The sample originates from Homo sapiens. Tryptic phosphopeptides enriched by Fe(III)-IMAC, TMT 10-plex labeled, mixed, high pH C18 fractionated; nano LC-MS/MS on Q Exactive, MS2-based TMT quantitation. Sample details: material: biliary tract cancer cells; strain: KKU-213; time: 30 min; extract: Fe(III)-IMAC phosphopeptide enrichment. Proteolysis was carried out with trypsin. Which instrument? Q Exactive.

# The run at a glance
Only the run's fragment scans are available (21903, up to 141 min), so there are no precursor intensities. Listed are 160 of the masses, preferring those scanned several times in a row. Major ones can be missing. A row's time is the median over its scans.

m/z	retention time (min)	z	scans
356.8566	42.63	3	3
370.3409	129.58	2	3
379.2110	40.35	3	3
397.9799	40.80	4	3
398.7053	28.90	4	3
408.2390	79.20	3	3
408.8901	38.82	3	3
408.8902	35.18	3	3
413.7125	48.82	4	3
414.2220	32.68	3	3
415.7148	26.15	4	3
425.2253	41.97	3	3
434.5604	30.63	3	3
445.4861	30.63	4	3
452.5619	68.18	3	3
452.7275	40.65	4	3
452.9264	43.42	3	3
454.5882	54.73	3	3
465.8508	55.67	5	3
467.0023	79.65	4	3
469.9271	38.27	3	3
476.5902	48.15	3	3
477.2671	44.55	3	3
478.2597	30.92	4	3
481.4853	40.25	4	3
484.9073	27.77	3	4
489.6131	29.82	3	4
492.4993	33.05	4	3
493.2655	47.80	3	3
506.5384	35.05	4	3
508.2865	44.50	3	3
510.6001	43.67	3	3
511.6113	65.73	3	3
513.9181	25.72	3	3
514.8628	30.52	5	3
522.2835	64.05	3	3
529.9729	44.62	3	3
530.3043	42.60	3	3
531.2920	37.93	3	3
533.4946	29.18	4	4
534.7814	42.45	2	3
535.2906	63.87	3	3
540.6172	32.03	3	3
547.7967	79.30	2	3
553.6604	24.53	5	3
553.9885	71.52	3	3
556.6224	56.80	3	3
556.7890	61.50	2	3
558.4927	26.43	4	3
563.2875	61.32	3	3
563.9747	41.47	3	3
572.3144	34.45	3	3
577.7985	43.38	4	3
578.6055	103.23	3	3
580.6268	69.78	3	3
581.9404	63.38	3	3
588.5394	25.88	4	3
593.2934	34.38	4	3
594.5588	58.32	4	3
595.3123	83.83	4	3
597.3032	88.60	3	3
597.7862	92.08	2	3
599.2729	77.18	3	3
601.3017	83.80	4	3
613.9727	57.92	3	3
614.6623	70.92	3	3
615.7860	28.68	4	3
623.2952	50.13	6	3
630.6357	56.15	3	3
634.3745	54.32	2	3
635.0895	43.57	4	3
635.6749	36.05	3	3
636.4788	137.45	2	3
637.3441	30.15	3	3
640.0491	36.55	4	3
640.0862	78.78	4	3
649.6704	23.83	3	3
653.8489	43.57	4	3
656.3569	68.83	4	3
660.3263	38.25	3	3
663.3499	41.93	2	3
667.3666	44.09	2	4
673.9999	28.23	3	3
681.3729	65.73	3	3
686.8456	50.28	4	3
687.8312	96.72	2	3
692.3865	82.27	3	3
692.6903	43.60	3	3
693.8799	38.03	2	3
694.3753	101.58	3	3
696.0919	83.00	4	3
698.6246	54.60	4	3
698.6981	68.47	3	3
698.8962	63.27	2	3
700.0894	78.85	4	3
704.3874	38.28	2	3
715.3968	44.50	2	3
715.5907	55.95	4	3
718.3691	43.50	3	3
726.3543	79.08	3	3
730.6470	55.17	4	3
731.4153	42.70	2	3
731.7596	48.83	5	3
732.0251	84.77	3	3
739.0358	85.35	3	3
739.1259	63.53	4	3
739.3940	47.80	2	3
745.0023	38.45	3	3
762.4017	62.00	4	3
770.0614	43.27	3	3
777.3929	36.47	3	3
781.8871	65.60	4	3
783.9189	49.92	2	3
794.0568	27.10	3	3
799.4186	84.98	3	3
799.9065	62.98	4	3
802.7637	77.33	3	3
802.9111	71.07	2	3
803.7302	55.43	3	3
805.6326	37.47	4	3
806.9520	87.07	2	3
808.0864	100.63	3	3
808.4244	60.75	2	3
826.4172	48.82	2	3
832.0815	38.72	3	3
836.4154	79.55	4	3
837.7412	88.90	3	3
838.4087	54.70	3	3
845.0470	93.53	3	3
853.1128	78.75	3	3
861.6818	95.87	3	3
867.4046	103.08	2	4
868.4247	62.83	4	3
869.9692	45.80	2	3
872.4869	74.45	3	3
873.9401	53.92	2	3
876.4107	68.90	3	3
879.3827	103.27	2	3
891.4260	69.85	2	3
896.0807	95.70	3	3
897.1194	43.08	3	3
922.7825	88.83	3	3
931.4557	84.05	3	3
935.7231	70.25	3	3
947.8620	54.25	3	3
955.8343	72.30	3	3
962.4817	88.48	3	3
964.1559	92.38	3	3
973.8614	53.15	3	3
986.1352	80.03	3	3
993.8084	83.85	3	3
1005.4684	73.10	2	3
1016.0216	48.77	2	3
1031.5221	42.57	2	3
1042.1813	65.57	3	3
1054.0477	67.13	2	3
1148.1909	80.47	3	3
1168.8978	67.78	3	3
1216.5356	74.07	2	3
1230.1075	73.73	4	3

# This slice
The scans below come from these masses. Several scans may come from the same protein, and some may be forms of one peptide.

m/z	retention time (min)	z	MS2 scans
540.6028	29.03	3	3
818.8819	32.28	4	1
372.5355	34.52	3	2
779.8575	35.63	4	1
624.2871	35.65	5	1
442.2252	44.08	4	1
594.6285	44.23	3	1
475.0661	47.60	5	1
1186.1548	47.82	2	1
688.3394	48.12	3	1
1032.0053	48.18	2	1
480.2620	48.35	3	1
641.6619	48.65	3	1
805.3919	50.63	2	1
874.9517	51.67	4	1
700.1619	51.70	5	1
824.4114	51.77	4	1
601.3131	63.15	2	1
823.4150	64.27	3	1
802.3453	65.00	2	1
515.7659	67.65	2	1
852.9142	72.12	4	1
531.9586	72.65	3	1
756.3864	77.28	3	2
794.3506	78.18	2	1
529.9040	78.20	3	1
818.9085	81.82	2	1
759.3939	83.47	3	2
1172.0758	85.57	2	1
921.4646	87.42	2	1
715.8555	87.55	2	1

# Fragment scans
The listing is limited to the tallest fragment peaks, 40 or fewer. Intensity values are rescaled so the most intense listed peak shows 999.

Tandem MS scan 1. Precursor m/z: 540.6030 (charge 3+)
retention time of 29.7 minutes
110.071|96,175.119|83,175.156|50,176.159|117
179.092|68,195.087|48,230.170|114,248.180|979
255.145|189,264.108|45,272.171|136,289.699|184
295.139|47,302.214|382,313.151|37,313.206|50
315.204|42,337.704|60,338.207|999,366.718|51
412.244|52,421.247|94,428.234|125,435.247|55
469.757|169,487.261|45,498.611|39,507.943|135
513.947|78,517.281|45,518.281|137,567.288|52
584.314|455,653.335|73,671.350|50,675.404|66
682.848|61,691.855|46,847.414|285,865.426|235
Labelled peaks: nothing assigned
Proposed peptide: no peptide assigned

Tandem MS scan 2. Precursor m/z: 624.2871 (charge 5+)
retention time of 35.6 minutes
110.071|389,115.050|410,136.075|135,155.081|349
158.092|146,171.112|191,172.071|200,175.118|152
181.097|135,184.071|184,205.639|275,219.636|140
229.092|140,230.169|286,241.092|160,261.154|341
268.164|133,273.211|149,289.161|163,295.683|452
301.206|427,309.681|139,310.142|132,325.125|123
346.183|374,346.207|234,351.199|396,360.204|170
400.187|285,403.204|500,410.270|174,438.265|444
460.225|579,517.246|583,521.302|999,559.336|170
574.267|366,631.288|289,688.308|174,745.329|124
Labelled peaks:
- 175.12: y1
- 289.16: y3
- 346.18: y4
- 403.20: y5
- 460.23: y6
- 517.25: y7
- 574.27: y8
- 631.29: y9
- 688.31: y10
- 745.33: y11
- 301.21: b1
- 438.27: b2
- 219.64: b2^2
- 310.14: b3^2
- 158.09: y1-17
- 521.30: b3-98
- 261.15: b3-98^2
- 309.68: b4-98^2
- 360.20: b5-98^2
- 400.19: b5-18^2
- 273.21: a1
- 410.27: a2
- 115.05: internal-GG
- 155.08: internal-PG
- 171.11: internal-GI
- 172.07: internal-GGG
- 229.09: internal-GGGG
- 268.16: internal-PGI
- 110.07: immonium H
- 136.08: immonium Y
- 230.17: whole tag
Proposed peptide: (+229.16)-AHT(+79.97)PTPGIYM(+15.99)GRPTHSGGGGGGGGGGGGGGGGR with an M+1 precursor
Probability: 90%
Also possible: none close

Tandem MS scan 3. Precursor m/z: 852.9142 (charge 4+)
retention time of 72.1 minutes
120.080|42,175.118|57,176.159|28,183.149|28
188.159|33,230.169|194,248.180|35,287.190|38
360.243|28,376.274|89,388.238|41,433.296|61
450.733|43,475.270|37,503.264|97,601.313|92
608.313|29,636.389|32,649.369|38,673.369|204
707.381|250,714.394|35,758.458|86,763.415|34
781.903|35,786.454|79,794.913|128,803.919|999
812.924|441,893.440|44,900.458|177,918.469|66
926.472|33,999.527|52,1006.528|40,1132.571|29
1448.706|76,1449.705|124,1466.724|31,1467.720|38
Labelled peaks: nothing assigned
Proposed peptide: none found

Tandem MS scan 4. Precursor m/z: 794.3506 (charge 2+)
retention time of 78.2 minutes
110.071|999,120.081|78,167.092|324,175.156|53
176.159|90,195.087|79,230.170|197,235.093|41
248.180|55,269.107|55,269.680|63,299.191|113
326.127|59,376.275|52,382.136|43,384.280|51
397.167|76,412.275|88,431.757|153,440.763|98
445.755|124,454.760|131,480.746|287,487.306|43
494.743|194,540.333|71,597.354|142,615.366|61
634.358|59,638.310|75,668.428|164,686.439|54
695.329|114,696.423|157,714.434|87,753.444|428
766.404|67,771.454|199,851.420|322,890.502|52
Labelled peaks:
- 397.17: b1
- 638.31: b3
- 695.33: b4
- 851.42: b6
- 494.74: b7^2
- 412.28: b2-98
- 540.33: b3-98
- 597.35: b4-98
- 696.42: b5-98
- 753.44: b6-98
- 890.50: b7-98
- 445.76: b7-98^2
- 167.09: internal-GH-28
- 195.09: internal-GH
- 269.11: internal-HM
- 326.13: internal-GHM
- 110.07: immonium H
- 230.17: whole tag
Proposed peptide: (+229.16)-S(+79.97)IQGVGHMMSTM
Probability: 55%
Also possible: other 45%

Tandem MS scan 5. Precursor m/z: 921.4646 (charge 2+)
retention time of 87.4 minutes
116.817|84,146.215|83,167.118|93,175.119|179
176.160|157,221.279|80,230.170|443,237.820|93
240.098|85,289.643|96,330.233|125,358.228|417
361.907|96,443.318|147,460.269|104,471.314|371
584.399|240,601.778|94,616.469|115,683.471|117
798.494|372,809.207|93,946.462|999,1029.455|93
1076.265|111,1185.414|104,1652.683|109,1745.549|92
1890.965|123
Labelled peaks:
- 175.12: y1
- 358.23: b1
- 471.31: b2
- 584.40: b3
- 683.47: b4
- 798.49: b5
- 946.46: y8-98
- 330.23: a1
- 443.32: a2
- 230.17: whole tag
Proposed peptide: (+229.16)-QIIVDPLS(+79.97)FSEER
Probability: 50%
Also possible: (+229.16)-QIIVDPLSFS(+79.97)EER 45%

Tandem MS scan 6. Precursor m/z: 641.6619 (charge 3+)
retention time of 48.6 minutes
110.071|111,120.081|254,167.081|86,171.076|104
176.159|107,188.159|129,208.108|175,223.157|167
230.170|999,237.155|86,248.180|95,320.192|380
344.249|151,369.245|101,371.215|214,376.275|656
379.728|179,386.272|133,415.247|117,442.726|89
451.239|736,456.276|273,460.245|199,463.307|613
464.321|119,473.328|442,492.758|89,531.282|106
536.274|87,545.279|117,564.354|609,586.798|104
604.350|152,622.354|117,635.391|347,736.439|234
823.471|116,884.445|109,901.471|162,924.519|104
Labelled peaks:
- 376.28: y1
- 463.31: y2
- 564.35: y3
- 635.39: y4
- 736.44: y5
- 823.47: y6
- 924.52: y7
- 386.27: b1
- 237.16: b2^2
- 456.28: b2-17
- 320.19: b4-98^2
- 901.47: b6-98
- 451.24: b6-98^2
- 545.28: b8-98^2
- 120.08: immonium F
- 230.17: whole tag
Proposed peptide: (+229.16)-RSPS(+79.97)FDTSTATSK(+229.16)
Probability: 98%
Also possible: none close

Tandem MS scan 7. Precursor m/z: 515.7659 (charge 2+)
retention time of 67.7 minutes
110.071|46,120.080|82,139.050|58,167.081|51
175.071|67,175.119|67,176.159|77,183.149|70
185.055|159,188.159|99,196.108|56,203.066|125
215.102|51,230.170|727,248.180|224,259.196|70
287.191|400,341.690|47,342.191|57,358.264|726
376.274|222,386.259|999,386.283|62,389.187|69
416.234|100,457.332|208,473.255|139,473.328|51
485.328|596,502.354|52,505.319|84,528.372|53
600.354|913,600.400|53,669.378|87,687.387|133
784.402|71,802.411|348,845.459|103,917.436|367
Labelled peaks:
- 175.12: y1
- 600.35: y5
- 687.39: y6
- 215.10: b2
- 669.38: y6-18
Proposed peptide: (+42.01)-ATESPATRR
Probability: 30%
Also possible: other 70%

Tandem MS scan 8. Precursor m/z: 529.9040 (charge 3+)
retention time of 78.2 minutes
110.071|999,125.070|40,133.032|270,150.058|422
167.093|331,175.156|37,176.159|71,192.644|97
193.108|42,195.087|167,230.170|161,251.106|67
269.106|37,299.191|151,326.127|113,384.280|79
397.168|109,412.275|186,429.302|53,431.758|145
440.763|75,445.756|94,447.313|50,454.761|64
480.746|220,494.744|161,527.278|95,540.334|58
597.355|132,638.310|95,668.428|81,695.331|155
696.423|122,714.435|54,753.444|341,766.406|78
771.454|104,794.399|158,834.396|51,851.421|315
Labelled peaks:
- 150.06: y1
- 251.11: y2
- 397.17: b1
- 638.31: b3
- 695.33: b4
- 794.40: b5
- 851.42: b6
- 494.74: b7^2
- 412.28: b2-98
- 540.33: b3-98
- 597.36: b4-98
- 696.42: b5-98
- 753.44: b6-98
- 834.40: b6-17
- 445.76: b7-98^2
- 766.41: a5
- 167.09: internal-GH-28
- 195.09: internal-GH
- 269.11: internal-HM
- 326.13: internal-GHM
- 110.07: immonium H
- 230.17: whole tag
Proposed peptide: (+229.16)-S(+79.97)IQGVGHMMSTM
Probability: 99%
Also possible: none close

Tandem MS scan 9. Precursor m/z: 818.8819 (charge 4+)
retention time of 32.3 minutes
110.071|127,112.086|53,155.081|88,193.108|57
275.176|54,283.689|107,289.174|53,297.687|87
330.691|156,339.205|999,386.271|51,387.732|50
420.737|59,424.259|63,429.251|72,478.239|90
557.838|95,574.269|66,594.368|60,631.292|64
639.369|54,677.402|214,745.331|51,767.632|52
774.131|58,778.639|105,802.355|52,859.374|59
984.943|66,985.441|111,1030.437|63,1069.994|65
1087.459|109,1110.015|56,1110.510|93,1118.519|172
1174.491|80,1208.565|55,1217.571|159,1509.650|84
Labelled peaks:
- 574.27: y8
- 631.29: y9
- 745.33: y11
- 802.36: y12
- 859.37: y13
- 1030.44: y16
- 1087.46: y17
- 1174.49: y18
- 1509.65: y21
- 386.27: b1
- 594.37: b3
- 297.69: b3^2
- 289.17: b3-17^2
- 677.40: b4-98
- 339.21: b4-98^2
- 387.73: b5-98^2
- 478.24: b6-18^2
- 155.08: internal-PG
- 110.07: immonium H
- 112.09: immonium R-17
Proposed peptide: (+229.16)-RAHT(+79.97)PTPGIYM(+15.99)GRPTHSGGGGGGGGGGGGGGGGR
Probability: 90%
Also possible: none close

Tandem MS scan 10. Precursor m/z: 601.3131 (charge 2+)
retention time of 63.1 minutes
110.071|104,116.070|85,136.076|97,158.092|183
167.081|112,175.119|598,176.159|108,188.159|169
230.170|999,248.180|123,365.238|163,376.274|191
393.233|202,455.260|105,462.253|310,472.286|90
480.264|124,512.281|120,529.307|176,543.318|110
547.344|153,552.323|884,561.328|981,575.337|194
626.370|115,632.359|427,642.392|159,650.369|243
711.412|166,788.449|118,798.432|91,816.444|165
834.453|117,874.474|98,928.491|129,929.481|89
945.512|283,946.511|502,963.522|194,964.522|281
Labelled peaks:
- 175.12: y1
- 472.29: y4
- 529.31: y5
- 642.39: y6
- 393.23: b1
- 158.09: y1-17
- 455.26: y4-17
- 512.28: y5-17
- 711.41: y7-98
- 462.25: b2-98
- 575.34: b3-98
- 632.36: b4-98
- 816.44: b6-98
- 365.24: a1
- 552.32: parent-98^2
- 136.08: immonium Y
- 230.17: whole tag
Proposed peptide: (+229.16)-YS(+79.97)LGPSLR
Probability: 99%
Also possible: none close

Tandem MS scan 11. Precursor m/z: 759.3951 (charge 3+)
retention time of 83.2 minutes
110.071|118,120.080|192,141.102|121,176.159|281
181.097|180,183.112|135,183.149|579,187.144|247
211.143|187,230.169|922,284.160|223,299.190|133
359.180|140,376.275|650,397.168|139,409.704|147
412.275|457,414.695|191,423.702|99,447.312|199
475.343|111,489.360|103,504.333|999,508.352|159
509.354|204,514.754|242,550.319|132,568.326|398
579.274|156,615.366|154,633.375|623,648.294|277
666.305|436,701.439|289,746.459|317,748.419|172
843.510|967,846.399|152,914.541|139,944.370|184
Labelled peaks:
- 376.28: y1
- 447.31: y2
- 504.33: y3
- 633.38: y4
- 746.46: y5
- 843.51: y6
- 914.54: y7
- 397.17: b1
- 615.37: y4-18
- 412.28: b2-98
- 579.27: b3-98
- 666.31: b4-98
- 944.37: b6-18
- 183.15: internal-PL-28
- 211.14: internal-PL
- 230.17: whole tag
Proposed peptide: (+229.16)-S(+79.97)LS(+79.97)SPTVTLSAPLEGAK(+229.16)
Probability: 60%
Also possible: (+229.16)-S(+79.97)LSS(+79.97)PTVTLSAPLEGAK(+229.16) 40%

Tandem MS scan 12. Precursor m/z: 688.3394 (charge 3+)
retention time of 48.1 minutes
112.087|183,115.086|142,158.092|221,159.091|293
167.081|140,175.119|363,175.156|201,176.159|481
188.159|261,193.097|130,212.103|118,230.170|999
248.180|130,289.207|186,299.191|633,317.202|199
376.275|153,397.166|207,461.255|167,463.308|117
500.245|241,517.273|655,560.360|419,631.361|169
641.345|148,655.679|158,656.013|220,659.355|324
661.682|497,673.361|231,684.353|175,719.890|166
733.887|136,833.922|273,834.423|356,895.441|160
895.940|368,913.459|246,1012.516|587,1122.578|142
Labelled peaks:
- 175.12: y1
- 517.27: y5
- 673.36: y7
- 1012.52: y10
- 833.92: y15^2
- 397.17: b1
- 158.09: y1-17
- 500.25: y5-17
- 655.68: parent-98^3
- 112.09: immonium R-17
- 159.09: immonium W
- 230.17: whole tag
- 656.01: parent-98^3+i
- 834.42: y15^2+i
Proposed peptide: (+229.16)-S(+79.97)PSWQRPNQGVPSTGR
Probability: 90%
Also possible: none close

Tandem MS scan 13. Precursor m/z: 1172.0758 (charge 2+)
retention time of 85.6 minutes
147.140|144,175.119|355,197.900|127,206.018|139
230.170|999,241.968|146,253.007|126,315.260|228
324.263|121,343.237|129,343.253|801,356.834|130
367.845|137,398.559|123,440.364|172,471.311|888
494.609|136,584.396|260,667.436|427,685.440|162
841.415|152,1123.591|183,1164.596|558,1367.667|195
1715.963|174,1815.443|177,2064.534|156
Labelled peaks:
- 175.12: y1
- 1164.60: y10
- 343.25: b1
- 471.31: b2
- 584.40: b3
- 685.44: b4
- 667.44: b4-18
- 315.26: a1
- 230.17: whole tag
Proposed peptide: (+229.16)-LQITPDS(+79.97)N(+0.98)GEQFSSLIQR
Probability: 85%
Also possible: other 15%

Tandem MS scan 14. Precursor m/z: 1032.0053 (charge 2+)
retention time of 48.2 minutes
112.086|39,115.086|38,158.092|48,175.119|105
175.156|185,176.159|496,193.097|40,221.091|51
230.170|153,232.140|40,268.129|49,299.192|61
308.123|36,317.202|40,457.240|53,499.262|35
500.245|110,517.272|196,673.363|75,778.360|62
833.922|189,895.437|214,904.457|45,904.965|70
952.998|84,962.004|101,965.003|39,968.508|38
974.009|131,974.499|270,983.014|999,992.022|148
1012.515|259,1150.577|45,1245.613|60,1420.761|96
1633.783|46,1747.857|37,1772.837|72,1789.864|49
Same neutral mass as scan 12, in a different charge state and at about the same time. Recurring here: that scan's y1, y5, y7, y10 and y15^2.
Labelled peaks:
- 175.12: y1
- 232.14: y2
- 517.27: y5
- 673.36: y7
- 1012.52: y10
- 833.92: y15^2
- 158.09: y1-17
- 499.26: y5-18
- 500.25: y5-17
- 983.01: parent-98^2
- 112.09: immonium R-17
- 230.17: whole tag
Proposed peptide: (+229.16)-S(+79.97)PSWQRPNQGVPSTGR
Probability: 75%
Also possible: (+229.16)-SPS(+79.97)WQRPNQGVPSTGR 10%

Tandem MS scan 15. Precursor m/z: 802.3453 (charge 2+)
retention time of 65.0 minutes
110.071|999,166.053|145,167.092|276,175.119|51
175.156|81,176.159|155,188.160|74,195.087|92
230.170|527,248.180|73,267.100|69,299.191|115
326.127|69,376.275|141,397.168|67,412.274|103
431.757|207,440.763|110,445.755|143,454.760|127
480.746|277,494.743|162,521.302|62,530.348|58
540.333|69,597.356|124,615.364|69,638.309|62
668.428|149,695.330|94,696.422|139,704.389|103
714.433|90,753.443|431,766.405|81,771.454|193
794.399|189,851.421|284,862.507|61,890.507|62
Relative to scan 8, this peptide measures about 15.99 Da heavier. Shared peaks include that scan's b1, b3, b4, b5, b6 and b7^2.
Labelled peaks:
- 166.05: y1
- 267.10: y2
- 397.17: b1
- 638.31: b3
- 695.33: b4
- 794.40: b5
- 851.42: b6
- 494.74: b7^2
- 412.27: b2-98
- 540.33: b3-98
- 597.36: b4-98
- 696.42: b5-98
- 753.44: b6-98
- 890.51: b7-98
- 445.76: b7-98^2
- 766.41: a5
- 167.09: internal-GH-28
- 195.09: internal-GH
- 326.13: internal-GHM
- 110.07: immonium H
- 230.17: whole tag
Proposed peptide: (+229.16)-S(+79.97)IQGVGHMMSTM(+15.99)
Probability: 99%
Also possible: none close

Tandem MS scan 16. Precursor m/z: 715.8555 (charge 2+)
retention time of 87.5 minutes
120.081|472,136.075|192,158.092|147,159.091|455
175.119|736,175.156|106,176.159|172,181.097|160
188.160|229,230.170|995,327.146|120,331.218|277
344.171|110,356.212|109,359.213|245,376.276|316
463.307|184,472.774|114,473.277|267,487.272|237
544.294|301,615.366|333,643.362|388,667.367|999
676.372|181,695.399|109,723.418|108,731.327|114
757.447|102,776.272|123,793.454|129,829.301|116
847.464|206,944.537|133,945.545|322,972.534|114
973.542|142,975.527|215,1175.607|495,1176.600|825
Labelled peaks:
- 175.12: y1
- 359.21: b1
- 487.27: b2
- 544.29: b3
- 643.36: b4
- 158.09: y1-17
- 344.17: y2-17
- 972.53: b7-98
- 331.22: a1
- 615.37: a4
- 120.08: immonium F
- 159.09: immonium W
- 230.17: whole tag
Proposed peptide: (+229.16)-EQGVLS(+79.97)FWR
Probability: 99%
Also possible: none close

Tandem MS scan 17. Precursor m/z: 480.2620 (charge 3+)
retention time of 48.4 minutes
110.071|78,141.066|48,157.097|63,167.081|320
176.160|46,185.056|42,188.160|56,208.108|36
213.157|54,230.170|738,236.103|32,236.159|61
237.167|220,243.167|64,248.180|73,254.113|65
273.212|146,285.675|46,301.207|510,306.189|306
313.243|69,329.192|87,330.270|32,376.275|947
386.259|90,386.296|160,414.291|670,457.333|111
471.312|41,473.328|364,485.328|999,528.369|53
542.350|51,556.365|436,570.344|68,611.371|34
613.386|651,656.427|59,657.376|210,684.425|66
Labelled peaks:
- 376.28: y1
- 473.33: y2
- 237.17: y2^2
- 301.21: b1
- 414.29: b2
- 485.33: b3
- 556.37: b4
- 613.39: b5
- 684.43: b6
- 542.35: y3-98
- 657.38: y4-98
- 329.19: y4-98^2
- 273.21: a1
- 386.30: a2
- 457.33: a3
- 528.37: a4
- 656.43: a6
- 230.17: whole tag
Proposed peptide: (+229.16)-ALAAGADS(+79.97)PK(+229.16)
Probability: 99%
Also possible: none close

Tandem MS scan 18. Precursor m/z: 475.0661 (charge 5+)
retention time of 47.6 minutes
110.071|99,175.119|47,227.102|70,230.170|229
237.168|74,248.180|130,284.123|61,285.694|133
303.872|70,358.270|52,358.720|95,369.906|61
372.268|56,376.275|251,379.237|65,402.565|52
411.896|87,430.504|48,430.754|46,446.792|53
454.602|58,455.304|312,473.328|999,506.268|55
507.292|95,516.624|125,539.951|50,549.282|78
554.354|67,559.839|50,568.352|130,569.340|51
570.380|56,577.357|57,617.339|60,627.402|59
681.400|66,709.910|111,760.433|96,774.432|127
Labelled peaks:
- 376.28: y1
- 473.33: y2
- 237.17: y2^2
- 570.38: y3
- 285.69: y3^2
- 627.40: y4
- 372.27: b2^2
- 617.34: b6^2
- 411.90: b6^3
- 506.27: b9^3
- 549.28: b10^3
- 455.30: b4-98^2
- 568.35: b6-98^2
- 681.40: b8-98^2
- 709.91: b9-98^2
- 774.43: b10-98^2
- 227.10: internal-PE
- 284.12: internal-PEG
- 230.17: whole tag
Proposed peptide: (+229.16)-RK(+229.16)PS(+79.97)PEPEGEVGPPK(+229.16)
Probability: 99%
Also possible: none close

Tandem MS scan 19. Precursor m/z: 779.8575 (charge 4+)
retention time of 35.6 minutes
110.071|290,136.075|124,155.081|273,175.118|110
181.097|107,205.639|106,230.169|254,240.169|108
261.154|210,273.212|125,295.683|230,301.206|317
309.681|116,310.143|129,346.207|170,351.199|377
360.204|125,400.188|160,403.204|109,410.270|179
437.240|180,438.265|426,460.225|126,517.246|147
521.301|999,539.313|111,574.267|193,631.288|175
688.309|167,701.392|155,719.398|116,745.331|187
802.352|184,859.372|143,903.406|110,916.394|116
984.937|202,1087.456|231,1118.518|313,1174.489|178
Against scan 9, the neutral mass is about 156.10 Da lighter. Recurring here: scan 9's y8, y9, y11, y12, y13, y17 and y18. Shifted by that mass: that scan's b3 to 438.27 (b2 here).
Labelled peaks:
- 175.12: y1
- 403.20: y5
- 460.23: y6
- 517.25: y7
- 574.27: y8
- 631.29: y9
- 688.31: y10
- 745.33: y11
- 802.35: y12
- 859.37: y13
- 916.39: y14
- 1087.46: y17
- 1174.49: y18
- 301.21: b1
- 438.27: b2
- 539.31: b3
- 521.30: b3-18
- 261.15: b3-18^2
- 309.68: b4-18^2
- 719.40: b5-98
- 360.20: b5-98^2
- 400.19: b5-18^2
- 437.24: b7-98^2
- 273.21: a1
- 410.27: a2
- 155.08: internal-PG
- 110.07: immonium H
- 136.08: immonium Y
- 230.17: whole tag
Proposed peptide: (+229.16)-AHTPT(+79.97)PGIYM(+15.99)GRPTHSGGGGGGGGGGGGGGGGR
Probability: 70%
Also possible: (+229.16)-AHT(+79.97)PTPGIYM(+15.99)GRPTHSGGGGGGGGGGGGGGGGR 30%

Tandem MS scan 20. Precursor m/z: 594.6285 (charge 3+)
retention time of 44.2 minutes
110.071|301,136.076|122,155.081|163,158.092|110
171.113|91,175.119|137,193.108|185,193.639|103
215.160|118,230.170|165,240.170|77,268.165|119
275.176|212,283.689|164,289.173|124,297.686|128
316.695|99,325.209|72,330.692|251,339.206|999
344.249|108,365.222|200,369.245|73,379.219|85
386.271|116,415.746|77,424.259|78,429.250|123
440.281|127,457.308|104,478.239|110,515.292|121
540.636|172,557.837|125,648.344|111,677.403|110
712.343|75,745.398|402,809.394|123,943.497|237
Labelled peaks:
- 175.12: y1
- 712.34: y6
- 809.39: y7
- 386.27: b1
- 193.64: b1^2
- 457.31: b2
- 297.69: b3^2
- 158.09: y1-17
- 648.34: y6-64
- 745.40: y7-64
- 943.50: y9-64
- 440.28: b2-17
- 289.17: b3-17^2
- 677.40: b4-98
- 339.21: b4-98^2
- 478.24: b6-18^2
- 515.29: b8-98^2
- 155.08: internal-PG
- 171.11: internal-GI
- 268.17: internal-PGI
- 110.07: immonium H
- 136.08: immonium Y
- 230.17: whole tag
Proposed peptide: (+229.16)-RAHT(+79.97)PTPGIYM(+15.99)GR
Probability: 98%
Also possible: none close

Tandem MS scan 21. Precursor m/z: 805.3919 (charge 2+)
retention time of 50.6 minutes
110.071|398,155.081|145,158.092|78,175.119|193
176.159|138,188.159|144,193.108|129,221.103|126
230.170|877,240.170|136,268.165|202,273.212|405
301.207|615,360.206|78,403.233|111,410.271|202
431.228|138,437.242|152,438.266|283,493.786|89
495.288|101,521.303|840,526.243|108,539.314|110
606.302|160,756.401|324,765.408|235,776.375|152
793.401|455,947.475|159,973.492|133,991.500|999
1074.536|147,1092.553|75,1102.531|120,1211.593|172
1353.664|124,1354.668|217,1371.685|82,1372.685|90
Labelled peaks:
- 175.12: y1
- 526.24: y4
- 793.40: y7
- 991.50: y9
- 301.21: b1
- 438.27: b2
- 158.09: y1-17
- 776.38: y7-17
- 973.49: y9-18
- 1074.54: y10-98
- 1211.59: y11-98
- 606.30: y11-98^2
- 521.30: b3-98
- 437.24: b7-98^2
- 493.79: b8-98^2
- 273.21: a1
- 410.27: a2
- 756.40: parent-98^2
- 155.08: internal-PG
- 268.17: internal-PGI
- 431.23: internal-PGIY
- 110.07: immonium H
- 230.17: whole tag
Proposed peptide: (+229.16)-AHT(+79.97)PTPGIYMGR
Probability: 60%
Also possible: (+229.16)-AHTPT(+79.97)PGIYMGR 40%

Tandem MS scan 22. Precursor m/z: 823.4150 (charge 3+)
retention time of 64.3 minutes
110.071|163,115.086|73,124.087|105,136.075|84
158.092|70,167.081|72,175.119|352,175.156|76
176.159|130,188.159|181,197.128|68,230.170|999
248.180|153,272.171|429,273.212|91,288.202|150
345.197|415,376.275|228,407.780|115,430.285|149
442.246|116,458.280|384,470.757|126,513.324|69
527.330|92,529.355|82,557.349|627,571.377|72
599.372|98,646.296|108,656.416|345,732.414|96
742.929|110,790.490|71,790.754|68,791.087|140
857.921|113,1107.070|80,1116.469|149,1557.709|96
Labelled peaks:
- 175.12: y1
- 288.20: y2
- 345.20: b1
- 458.28: b2
- 557.35: b3
- 656.42: b4
- 158.09: y1-17
- 646.30: y5-98
- 1116.47: y10-98
- 857.92: y14-98^2
- 430.29: a2
- 529.36: a3
- 790.75: parent-98^3
- 197.13: internal-VP
- 599.37: internal-PGSK(+229.16)
- 230.17: whole tag
- 791.09: parent-98^3+i
Proposed peptide: (+229.16)-DLVVPGSK(+229.16)PSGNDS(+79.97)C(+57.02)ELR
Probability: 85%
Also possible: other 15%

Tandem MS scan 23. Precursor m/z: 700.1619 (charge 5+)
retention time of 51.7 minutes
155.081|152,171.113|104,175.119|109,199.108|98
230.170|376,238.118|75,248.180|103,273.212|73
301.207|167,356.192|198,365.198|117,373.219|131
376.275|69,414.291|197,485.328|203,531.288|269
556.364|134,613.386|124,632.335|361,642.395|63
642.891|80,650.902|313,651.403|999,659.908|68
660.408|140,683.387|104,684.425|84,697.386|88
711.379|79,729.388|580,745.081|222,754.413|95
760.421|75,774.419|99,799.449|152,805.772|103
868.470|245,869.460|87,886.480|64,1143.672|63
Relative to scan 17, the neutral mass is about 2058.01 Da heavier. Recurring here: scan 17's b1, b2, b3, b4, b5 and b6.
Labelled peaks:
- 175.12: y1
- 373.22: y3
- 531.29: y5
- 632.34: y6
- 729.39: y7
- 365.20: y7^2
- 301.21: b1
- 414.29: b2
- 485.33: b3
- 556.36: b4
- 613.39: b5
- 684.43: b6
- 799.45: b7
- 886.48: b8
- 760.42: b19^3
- 356.19: y3-17
- 711.38: y7-18
- 868.47: b8-18
- 273.21: a1
- 155.08: internal-PG
- 171.11: internal-PT-28
- 199.11: internal-PT
- 230.17: whole tag
Proposed peptide: (+229.16)-ALAAGADSPK(+229.16)TEEARPSPAPGPGT(+79.97)PTGTPTR
Probability: 70%
Also possible: (+229.16)-ALAAGADSPK(+229.16)TEEARPS(+79.97)PAPGPGTPTGTPTR 20%

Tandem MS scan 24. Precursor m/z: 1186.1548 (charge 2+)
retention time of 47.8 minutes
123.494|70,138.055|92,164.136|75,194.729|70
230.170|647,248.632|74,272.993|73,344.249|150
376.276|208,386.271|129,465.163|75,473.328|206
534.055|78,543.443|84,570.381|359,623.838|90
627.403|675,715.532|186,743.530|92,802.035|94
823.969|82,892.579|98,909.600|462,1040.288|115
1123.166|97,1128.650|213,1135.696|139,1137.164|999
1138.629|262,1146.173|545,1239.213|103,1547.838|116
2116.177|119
Same neutral mass as scan 18, at another charge and at about the same time. Shared peaks include scan 18's y1, y2, y3 and y4.
Labelled peaks:
- 376.28: y1
- 473.33: y2
- 570.38: y3
- 627.40: y4
- 1138.63: y9
- 386.27: b1
- 743.53: b2
- 909.60: b4-98
- 1135.70: b6-98
- 823.97: b11-98^2
- 715.53: a2
- 1137.16: parent-98^2
- 230.17: whole tag
Proposed peptide: (+229.16)-RK(+229.16)PS(+79.97)PEPEGEVGPPK(+229.16)
Probability: 99%
Also possible: none close

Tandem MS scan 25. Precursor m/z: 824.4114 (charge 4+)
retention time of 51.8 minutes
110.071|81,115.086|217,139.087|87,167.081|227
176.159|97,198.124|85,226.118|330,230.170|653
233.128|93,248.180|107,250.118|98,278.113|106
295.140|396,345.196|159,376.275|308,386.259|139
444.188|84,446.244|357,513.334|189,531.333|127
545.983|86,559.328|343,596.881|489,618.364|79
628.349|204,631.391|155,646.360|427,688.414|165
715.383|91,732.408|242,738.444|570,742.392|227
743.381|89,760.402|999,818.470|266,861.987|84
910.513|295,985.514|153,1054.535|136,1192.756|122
Labelled peaks:
- 376.28: y1
- 513.33: y2
- 738.44: y4
- 1192.76: y6
- 596.88: y6^2
- 345.20: b1
- 446.24: b2
- 559.33: b3
- 646.36: b4
- 760.40: b5
- 985.51: b7
- 631.39: y7-98^2
- 688.41: y8-98^2
- 818.47: y10-98^2
- 861.99: y11-98^2
- 910.51: y12-98^2
- 628.35: b4-18
- 742.39: b5-18
- 743.38: b5-17
- 1054.54: b8-98
- 531.33: a3
- 618.36: a4
- 732.41: a5
- 198.12: internal-PQ-28
- 226.12: internal-PQ
- 250.12: internal-YN-28
- 278.11: internal-YN
- 110.07: immonium H
- 230.17: whole tag
Proposed peptide: (+229.16)-DTLSNPQS(+79.97)PQPSPYNS(+79.97)PK(+229.16)PQHK(+229.16)
Probability: 98%
Also possible: none close

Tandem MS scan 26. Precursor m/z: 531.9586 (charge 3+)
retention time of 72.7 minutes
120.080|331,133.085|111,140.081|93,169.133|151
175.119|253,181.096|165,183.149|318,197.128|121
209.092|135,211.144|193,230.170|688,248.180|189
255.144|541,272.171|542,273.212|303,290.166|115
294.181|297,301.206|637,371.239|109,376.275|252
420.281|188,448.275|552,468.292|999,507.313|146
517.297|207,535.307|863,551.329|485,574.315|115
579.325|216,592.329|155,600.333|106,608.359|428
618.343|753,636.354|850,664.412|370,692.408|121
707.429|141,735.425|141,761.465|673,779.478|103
Labelled peaks:
- 175.12: y1
- 272.17: y2
- 371.24: y3
- 468.29: y4
- 301.21: b1
- 448.28: b2
- 535.31: b3
- 636.35: b4
- 735.43: b5
- 255.14: y2-17
- 551.33: y5-98
- 664.41: y6-98
- 761.47: y7-98
- 517.30: b3-18
- 618.34: b4-18
- 273.21: a1
- 420.28: a2
- 507.31: a3
- 608.36: a4
- 707.43: a5
- 169.13: internal-VP-28
- 183.15: internal-PL-28
- 197.13: internal-VP
- 211.14: internal-PL
- 294.18: internal-PVP
- 120.08: immonium F
- 230.17: whole tag
Proposed peptide: (+229.16)-AFSTVPLT(+79.97)PVPR
Probability: 99%
Also possible: none close

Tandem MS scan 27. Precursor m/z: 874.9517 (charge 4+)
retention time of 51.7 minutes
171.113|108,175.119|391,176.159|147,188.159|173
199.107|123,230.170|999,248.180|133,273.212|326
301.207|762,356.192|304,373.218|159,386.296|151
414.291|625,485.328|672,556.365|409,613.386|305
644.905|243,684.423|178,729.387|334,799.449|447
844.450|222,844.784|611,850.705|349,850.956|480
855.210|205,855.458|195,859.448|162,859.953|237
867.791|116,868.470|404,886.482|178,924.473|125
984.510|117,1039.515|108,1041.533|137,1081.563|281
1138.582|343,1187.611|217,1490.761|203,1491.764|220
Relative to scan 17, this peptide measures about 2058.01 Da heavier. Recurring here: scan 17's b1, b2, b3, b4, b5 and b6.
Labelled peaks:
- 175.12: y1
- 373.22: y3
- 729.39: y7
- 984.51: y10
- 1041.53: y11
- 1138.58: y12
- 1490.76: y16
- 859.45: y18^2
- 301.21: b1
- 414.29: b2
- 485.33: b3
- 556.37: b4
- 613.39: b5
- 684.42: b6
- 799.45: b7
- 886.48: b8
- 356.19: y3-17
- 868.47: b8-18
- 273.21: a1
- 386.30: a2
- 171.11: internal-TP-28
- 199.11: internal-TP
- 230.17: whole tag
- 859.95: y18^2+i
- 1491.76: y16+i
Proposed peptide: (+229.16)-ALAAGADSPK(+229.16)T(+79.97)EEARPSPAPGPGTPTGTPTR
Probability: 70%
Also possible: (+229.16)-ALAAGADS(+79.97)PK(+229.16)TEEARPSPAPGPGTPTGTPTR 20%; (+229.16)-ALAAGADSPK(+229.16)TEEARPS(+79.97)PAPGPGTPTGTPTR 5%

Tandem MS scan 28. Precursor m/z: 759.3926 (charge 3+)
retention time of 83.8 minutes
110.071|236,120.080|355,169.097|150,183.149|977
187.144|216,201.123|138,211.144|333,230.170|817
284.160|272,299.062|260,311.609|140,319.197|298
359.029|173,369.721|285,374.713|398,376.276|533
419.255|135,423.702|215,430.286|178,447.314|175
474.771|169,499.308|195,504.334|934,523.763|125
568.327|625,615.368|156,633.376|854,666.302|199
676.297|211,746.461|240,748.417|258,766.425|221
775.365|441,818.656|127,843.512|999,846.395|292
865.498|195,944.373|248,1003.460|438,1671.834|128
Labelled peaks:
- 376.28: y1
- 447.31: y2
- 504.33: y3
- 633.38: y4
- 746.46: y5
- 843.51: y6
- 430.29: b2
- 615.37: y4-18
- 499.31: b3-98
- 666.30: b4-98
- 944.37: b6-18
- 230.17: whole tag
Proposed peptide: (+229.16)-SLS(+79.97)S(+79.97)PTVTLSAPLEGAK(+229.16)
Probability: 95%
Also possible: none close

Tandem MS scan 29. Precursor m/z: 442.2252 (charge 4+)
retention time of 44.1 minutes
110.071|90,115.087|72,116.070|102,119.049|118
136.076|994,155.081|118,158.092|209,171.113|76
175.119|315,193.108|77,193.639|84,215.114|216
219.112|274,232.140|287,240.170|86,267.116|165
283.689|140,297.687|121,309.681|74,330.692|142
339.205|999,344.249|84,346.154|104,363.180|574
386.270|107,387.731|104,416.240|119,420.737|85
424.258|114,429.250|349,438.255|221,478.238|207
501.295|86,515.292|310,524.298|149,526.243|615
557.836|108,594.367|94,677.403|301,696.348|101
Relative to scan 20, the neutral mass is about 15.99 Da lighter. Recurring here: scan 20's b1, b1^2, b3^2 and y1. Moved by the same mass: that scan's y6 to 696.35.
Labelled peaks:
- 175.12: y1
- 232.14: y2
- 363.18: y3
- 526.24: y4
- 696.35: y6
- 386.27: b1
- 193.64: b1^2
- 594.37: b3
- 297.69: b3^2
- 158.09: y1-17
- 215.11: y2-17
- 346.15: y3-17
- 677.40: b4-98
- 339.21: b4-98^2
- 387.73: b5-98^2
- 438.26: b6-98^2
- 478.24: b6-18^2
- 515.29: b8-98^2
- 155.08: internal-PG
- 171.11: internal-GI
- 110.07: immonium H
- 136.08: immonium Y
Proposed peptide: (+229.16)-RAHT(+79.97)PTPGIYMGR
Probability: 99%
Also possible: none close

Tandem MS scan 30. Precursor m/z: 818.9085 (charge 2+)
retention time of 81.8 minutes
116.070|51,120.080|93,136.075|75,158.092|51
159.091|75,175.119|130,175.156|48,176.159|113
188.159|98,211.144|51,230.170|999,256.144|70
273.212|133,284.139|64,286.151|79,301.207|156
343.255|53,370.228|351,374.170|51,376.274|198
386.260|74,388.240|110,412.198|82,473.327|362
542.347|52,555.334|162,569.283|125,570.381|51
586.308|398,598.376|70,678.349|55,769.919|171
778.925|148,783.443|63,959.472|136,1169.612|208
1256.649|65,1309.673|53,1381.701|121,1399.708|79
Labelled peaks:
- 175.12: y1
- 586.31: y4
- 959.47: y7
- 1169.61: y9
- 301.21: b1
- 158.09: y1-17
- 286.15: y2-17
- 569.28: y4-17
- 370.23: b2-98
- 273.21: a1
- 769.92: parent-98^2
- 374.17: internal-PFE
- 412.20: internal-PWQ
- 120.08: immonium F
- 159.09: immonium W
- 230.17: whole tag
Proposed peptide: (+229.16)-AS(+79.97)PLPFEPWQR
Probability: 99%
Also possible: none close

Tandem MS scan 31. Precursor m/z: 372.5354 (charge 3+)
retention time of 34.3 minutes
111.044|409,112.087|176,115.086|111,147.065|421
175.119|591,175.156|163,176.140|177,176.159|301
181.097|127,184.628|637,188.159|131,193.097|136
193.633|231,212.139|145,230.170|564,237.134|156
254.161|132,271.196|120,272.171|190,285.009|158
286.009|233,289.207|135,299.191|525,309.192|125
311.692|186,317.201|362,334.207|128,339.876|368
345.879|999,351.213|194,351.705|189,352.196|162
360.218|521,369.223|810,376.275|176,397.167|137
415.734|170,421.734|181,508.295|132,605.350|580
Labelled peaks:
- 175.12: y1
- 272.17: y2
- 369.22: y3
- 311.69: y5^2
- 360.22: y6^2
- 397.17: b1
- 254.16: y2-18
- 351.21: y3-18
- 352.20: y3-17
- 508.30: y4-17
- 605.35: y5-17
- 351.71: y6-17^2
- 339.88: parent-98^3
- 112.09: immonium R-17
- 230.17: whole tag
Proposed peptide: (+229.16)-S(+79.97)PPRPPR
Probability: 85%
Also possible: other 15%

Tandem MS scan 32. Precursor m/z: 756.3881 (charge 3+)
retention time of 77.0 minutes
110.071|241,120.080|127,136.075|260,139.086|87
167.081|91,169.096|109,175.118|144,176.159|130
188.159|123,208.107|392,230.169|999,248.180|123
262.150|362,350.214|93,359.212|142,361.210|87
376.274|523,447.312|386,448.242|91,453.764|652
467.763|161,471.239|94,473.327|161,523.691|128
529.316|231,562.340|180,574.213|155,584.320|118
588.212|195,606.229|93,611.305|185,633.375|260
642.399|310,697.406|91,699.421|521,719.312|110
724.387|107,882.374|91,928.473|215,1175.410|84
Labelled peaks:
- 376.27: y1
- 447.31: y2
- 562.34: y3
- 633.38: y4
- 359.21: b1
- 529.32: b3
- 642.40: b4
- 699.42: b5
- 928.47: b7-98
- 230.17: whole tag
Proposed peptide: (+229.16)-ELGLGC(+57.02)S(+79.97)PPAETLADAK(+229.16)
Probability: 90%
Also possible: (+229.16)-ELGLGC(+57.02)SPPAET(+79.97)LADAK(+229.16) 10%

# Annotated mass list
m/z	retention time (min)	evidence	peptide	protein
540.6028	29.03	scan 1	unknown	-
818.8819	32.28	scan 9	(+229.16)-RAHT(+79.97)PTPGIYM(+15.99)GRPTHSGGGGGGGGGGGGGGGGR	TRA2A
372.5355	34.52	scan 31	(+229.16)-S(+79.97)PPRPPR	CDK11A (or a close relative)
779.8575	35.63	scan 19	(+229.16)-AHTPT(+79.97)PGIYM(+15.99)GRPTHSGGGGGGGGGGGGGGGGR (site uncertain)	TRA2A
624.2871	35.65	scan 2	(+229.16)-AHT(+79.97)PTPGIYM(+15.99)GRPTHSGGGGGGGGGGGGGGGGR with an M+1 precursor	TRA2A
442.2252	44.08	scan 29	(+229.16)-RAHT(+79.97)PTPGIYMGR	TRA2A
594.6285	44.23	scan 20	(+229.16)-RAHT(+79.97)PTPGIYM(+15.99)GR	TRA2A
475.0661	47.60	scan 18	(+229.16)-RK(+229.16)PS(+79.97)PEPEGEVGPPK(+229.16)	IRF2BP2
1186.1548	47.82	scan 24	(+229.16)-RK(+229.16)PS(+79.97)PEPEGEVGPPK(+229.16)	IRF2BP2
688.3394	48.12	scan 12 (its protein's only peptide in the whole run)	(+229.16)-S(+79.97)PSWQRPNQGVPSTGR	PDLIM5 (rests on one peptide)
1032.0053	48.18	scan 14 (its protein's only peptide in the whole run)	(+229.16)-S(+79.97)PSWQRPNQGVPSTGR (site uncertain)	PDLIM5 (rests on one peptide)
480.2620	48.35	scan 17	(+229.16)-ALAAGADS(+79.97)PK(+229.16)	TBC1D10B
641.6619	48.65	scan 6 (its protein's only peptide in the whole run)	(+229.16)-RSPS(+79.97)FDTSTATSK(+229.16)	DISP2 (rests on one peptide)
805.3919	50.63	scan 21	(+229.16)-AHT(+79.97)PTPGIYMGR (site uncertain)	TRA2A
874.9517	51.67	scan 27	(+229.16)-ALAAGADSPK(+229.16)T(+79.97)EEARPSPAPGPGTPTGTPTR (site uncertain)	TBC1D10B
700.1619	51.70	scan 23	(+229.16)-ALAAGADSPK(+229.16)TEEARPSPAPGPGT(+79.97)PTGTPTR (site uncertain)	TBC1D10B
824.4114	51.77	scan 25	(+229.16)-DTLSNPQS(+79.97)PQPSPYNS(+79.97)PK(+229.16)PQHK(+229.16)	NEDD4L
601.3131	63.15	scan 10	(+229.16)-YS(+79.97)LGPSLR	ITPR3
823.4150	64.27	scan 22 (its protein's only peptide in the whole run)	(+229.16)-DLVVPGSK(+229.16)PSGNDS(+79.97)C(+57.02)ELR	TTK (rests on one peptide)
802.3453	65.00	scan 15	(+229.16)-S(+79.97)IQGVGHMMSTM(+15.99)	ITPR3
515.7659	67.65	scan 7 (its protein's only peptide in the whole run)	(+42.01)-ATESPATRR (only a guess)	GALK2, if the peptide is right (rests on one peptide)
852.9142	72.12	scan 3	unknown	-
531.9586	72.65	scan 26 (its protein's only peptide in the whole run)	(+229.16)-AFSTVPLT(+79.97)PVPR	CIZ1 (rests on one peptide)
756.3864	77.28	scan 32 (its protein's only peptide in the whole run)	(+229.16)-ELGLGC(+57.02)S(+79.97)PPAETLADAK(+229.16) (site uncertain)	KATNIP (rests on one peptide)
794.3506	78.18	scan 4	(+229.16)-S(+79.97)IQGVGHMMSTM (uncertain)	ITPR3, if the peptide is right
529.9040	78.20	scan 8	(+229.16)-S(+79.97)IQGVGHMMSTM	ITPR3
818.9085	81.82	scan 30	(+229.16)-AS(+79.97)PLPFEPWQR	FAM117A
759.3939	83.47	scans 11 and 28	(+229.16)-SLS(+79.97)S(+79.97)PTVTLSAPLEGAK(+229.16)	NEDD4L
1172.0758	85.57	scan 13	(+229.16)-LQITPDS(+79.97)N(+0.98)GEQFSSLIQR	NEDD4L
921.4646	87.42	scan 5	(+229.16)-QIIVDPLS(+79.97)FSEER (site uncertain)	CTNNA1
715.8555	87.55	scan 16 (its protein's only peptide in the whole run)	(+229.16)-EQGVLS(+79.97)FWR	SLC25A6 (or a close relative) (rests on one peptide)

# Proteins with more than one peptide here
- Scans 2, 9, 19, 20, 21 and 29: 4 peptides of Transformer-2 protein homolog alpha (TRA2A, Q13595). These scans cover residues 199-232 of its 282 residues.
- Scans 8, 10 and 15: 2 peptides of Inositol 1,4,5-trisphosphate-gated calcium channel ITPR3 (ITPR3, Q14573). These scans cover residues 916-927 and 1842-1849 of its 2671 residues. Scan 4 may belong here too.
- Scans 11, 13, 25 and 28: 3 peptides of E3 ubiquitin-protein ligase NEDD4-like (NEDD4L, Q96PU5). These scans cover residues 315-332, 446-462 and 472-493 of its 975 residues.
- Scans 17, 23 and 27: 2 peptides of TBC1 domain family member 10B (TBC1D10B, Q4KMP7). These scans cover residues 125-155 of its 808 residues.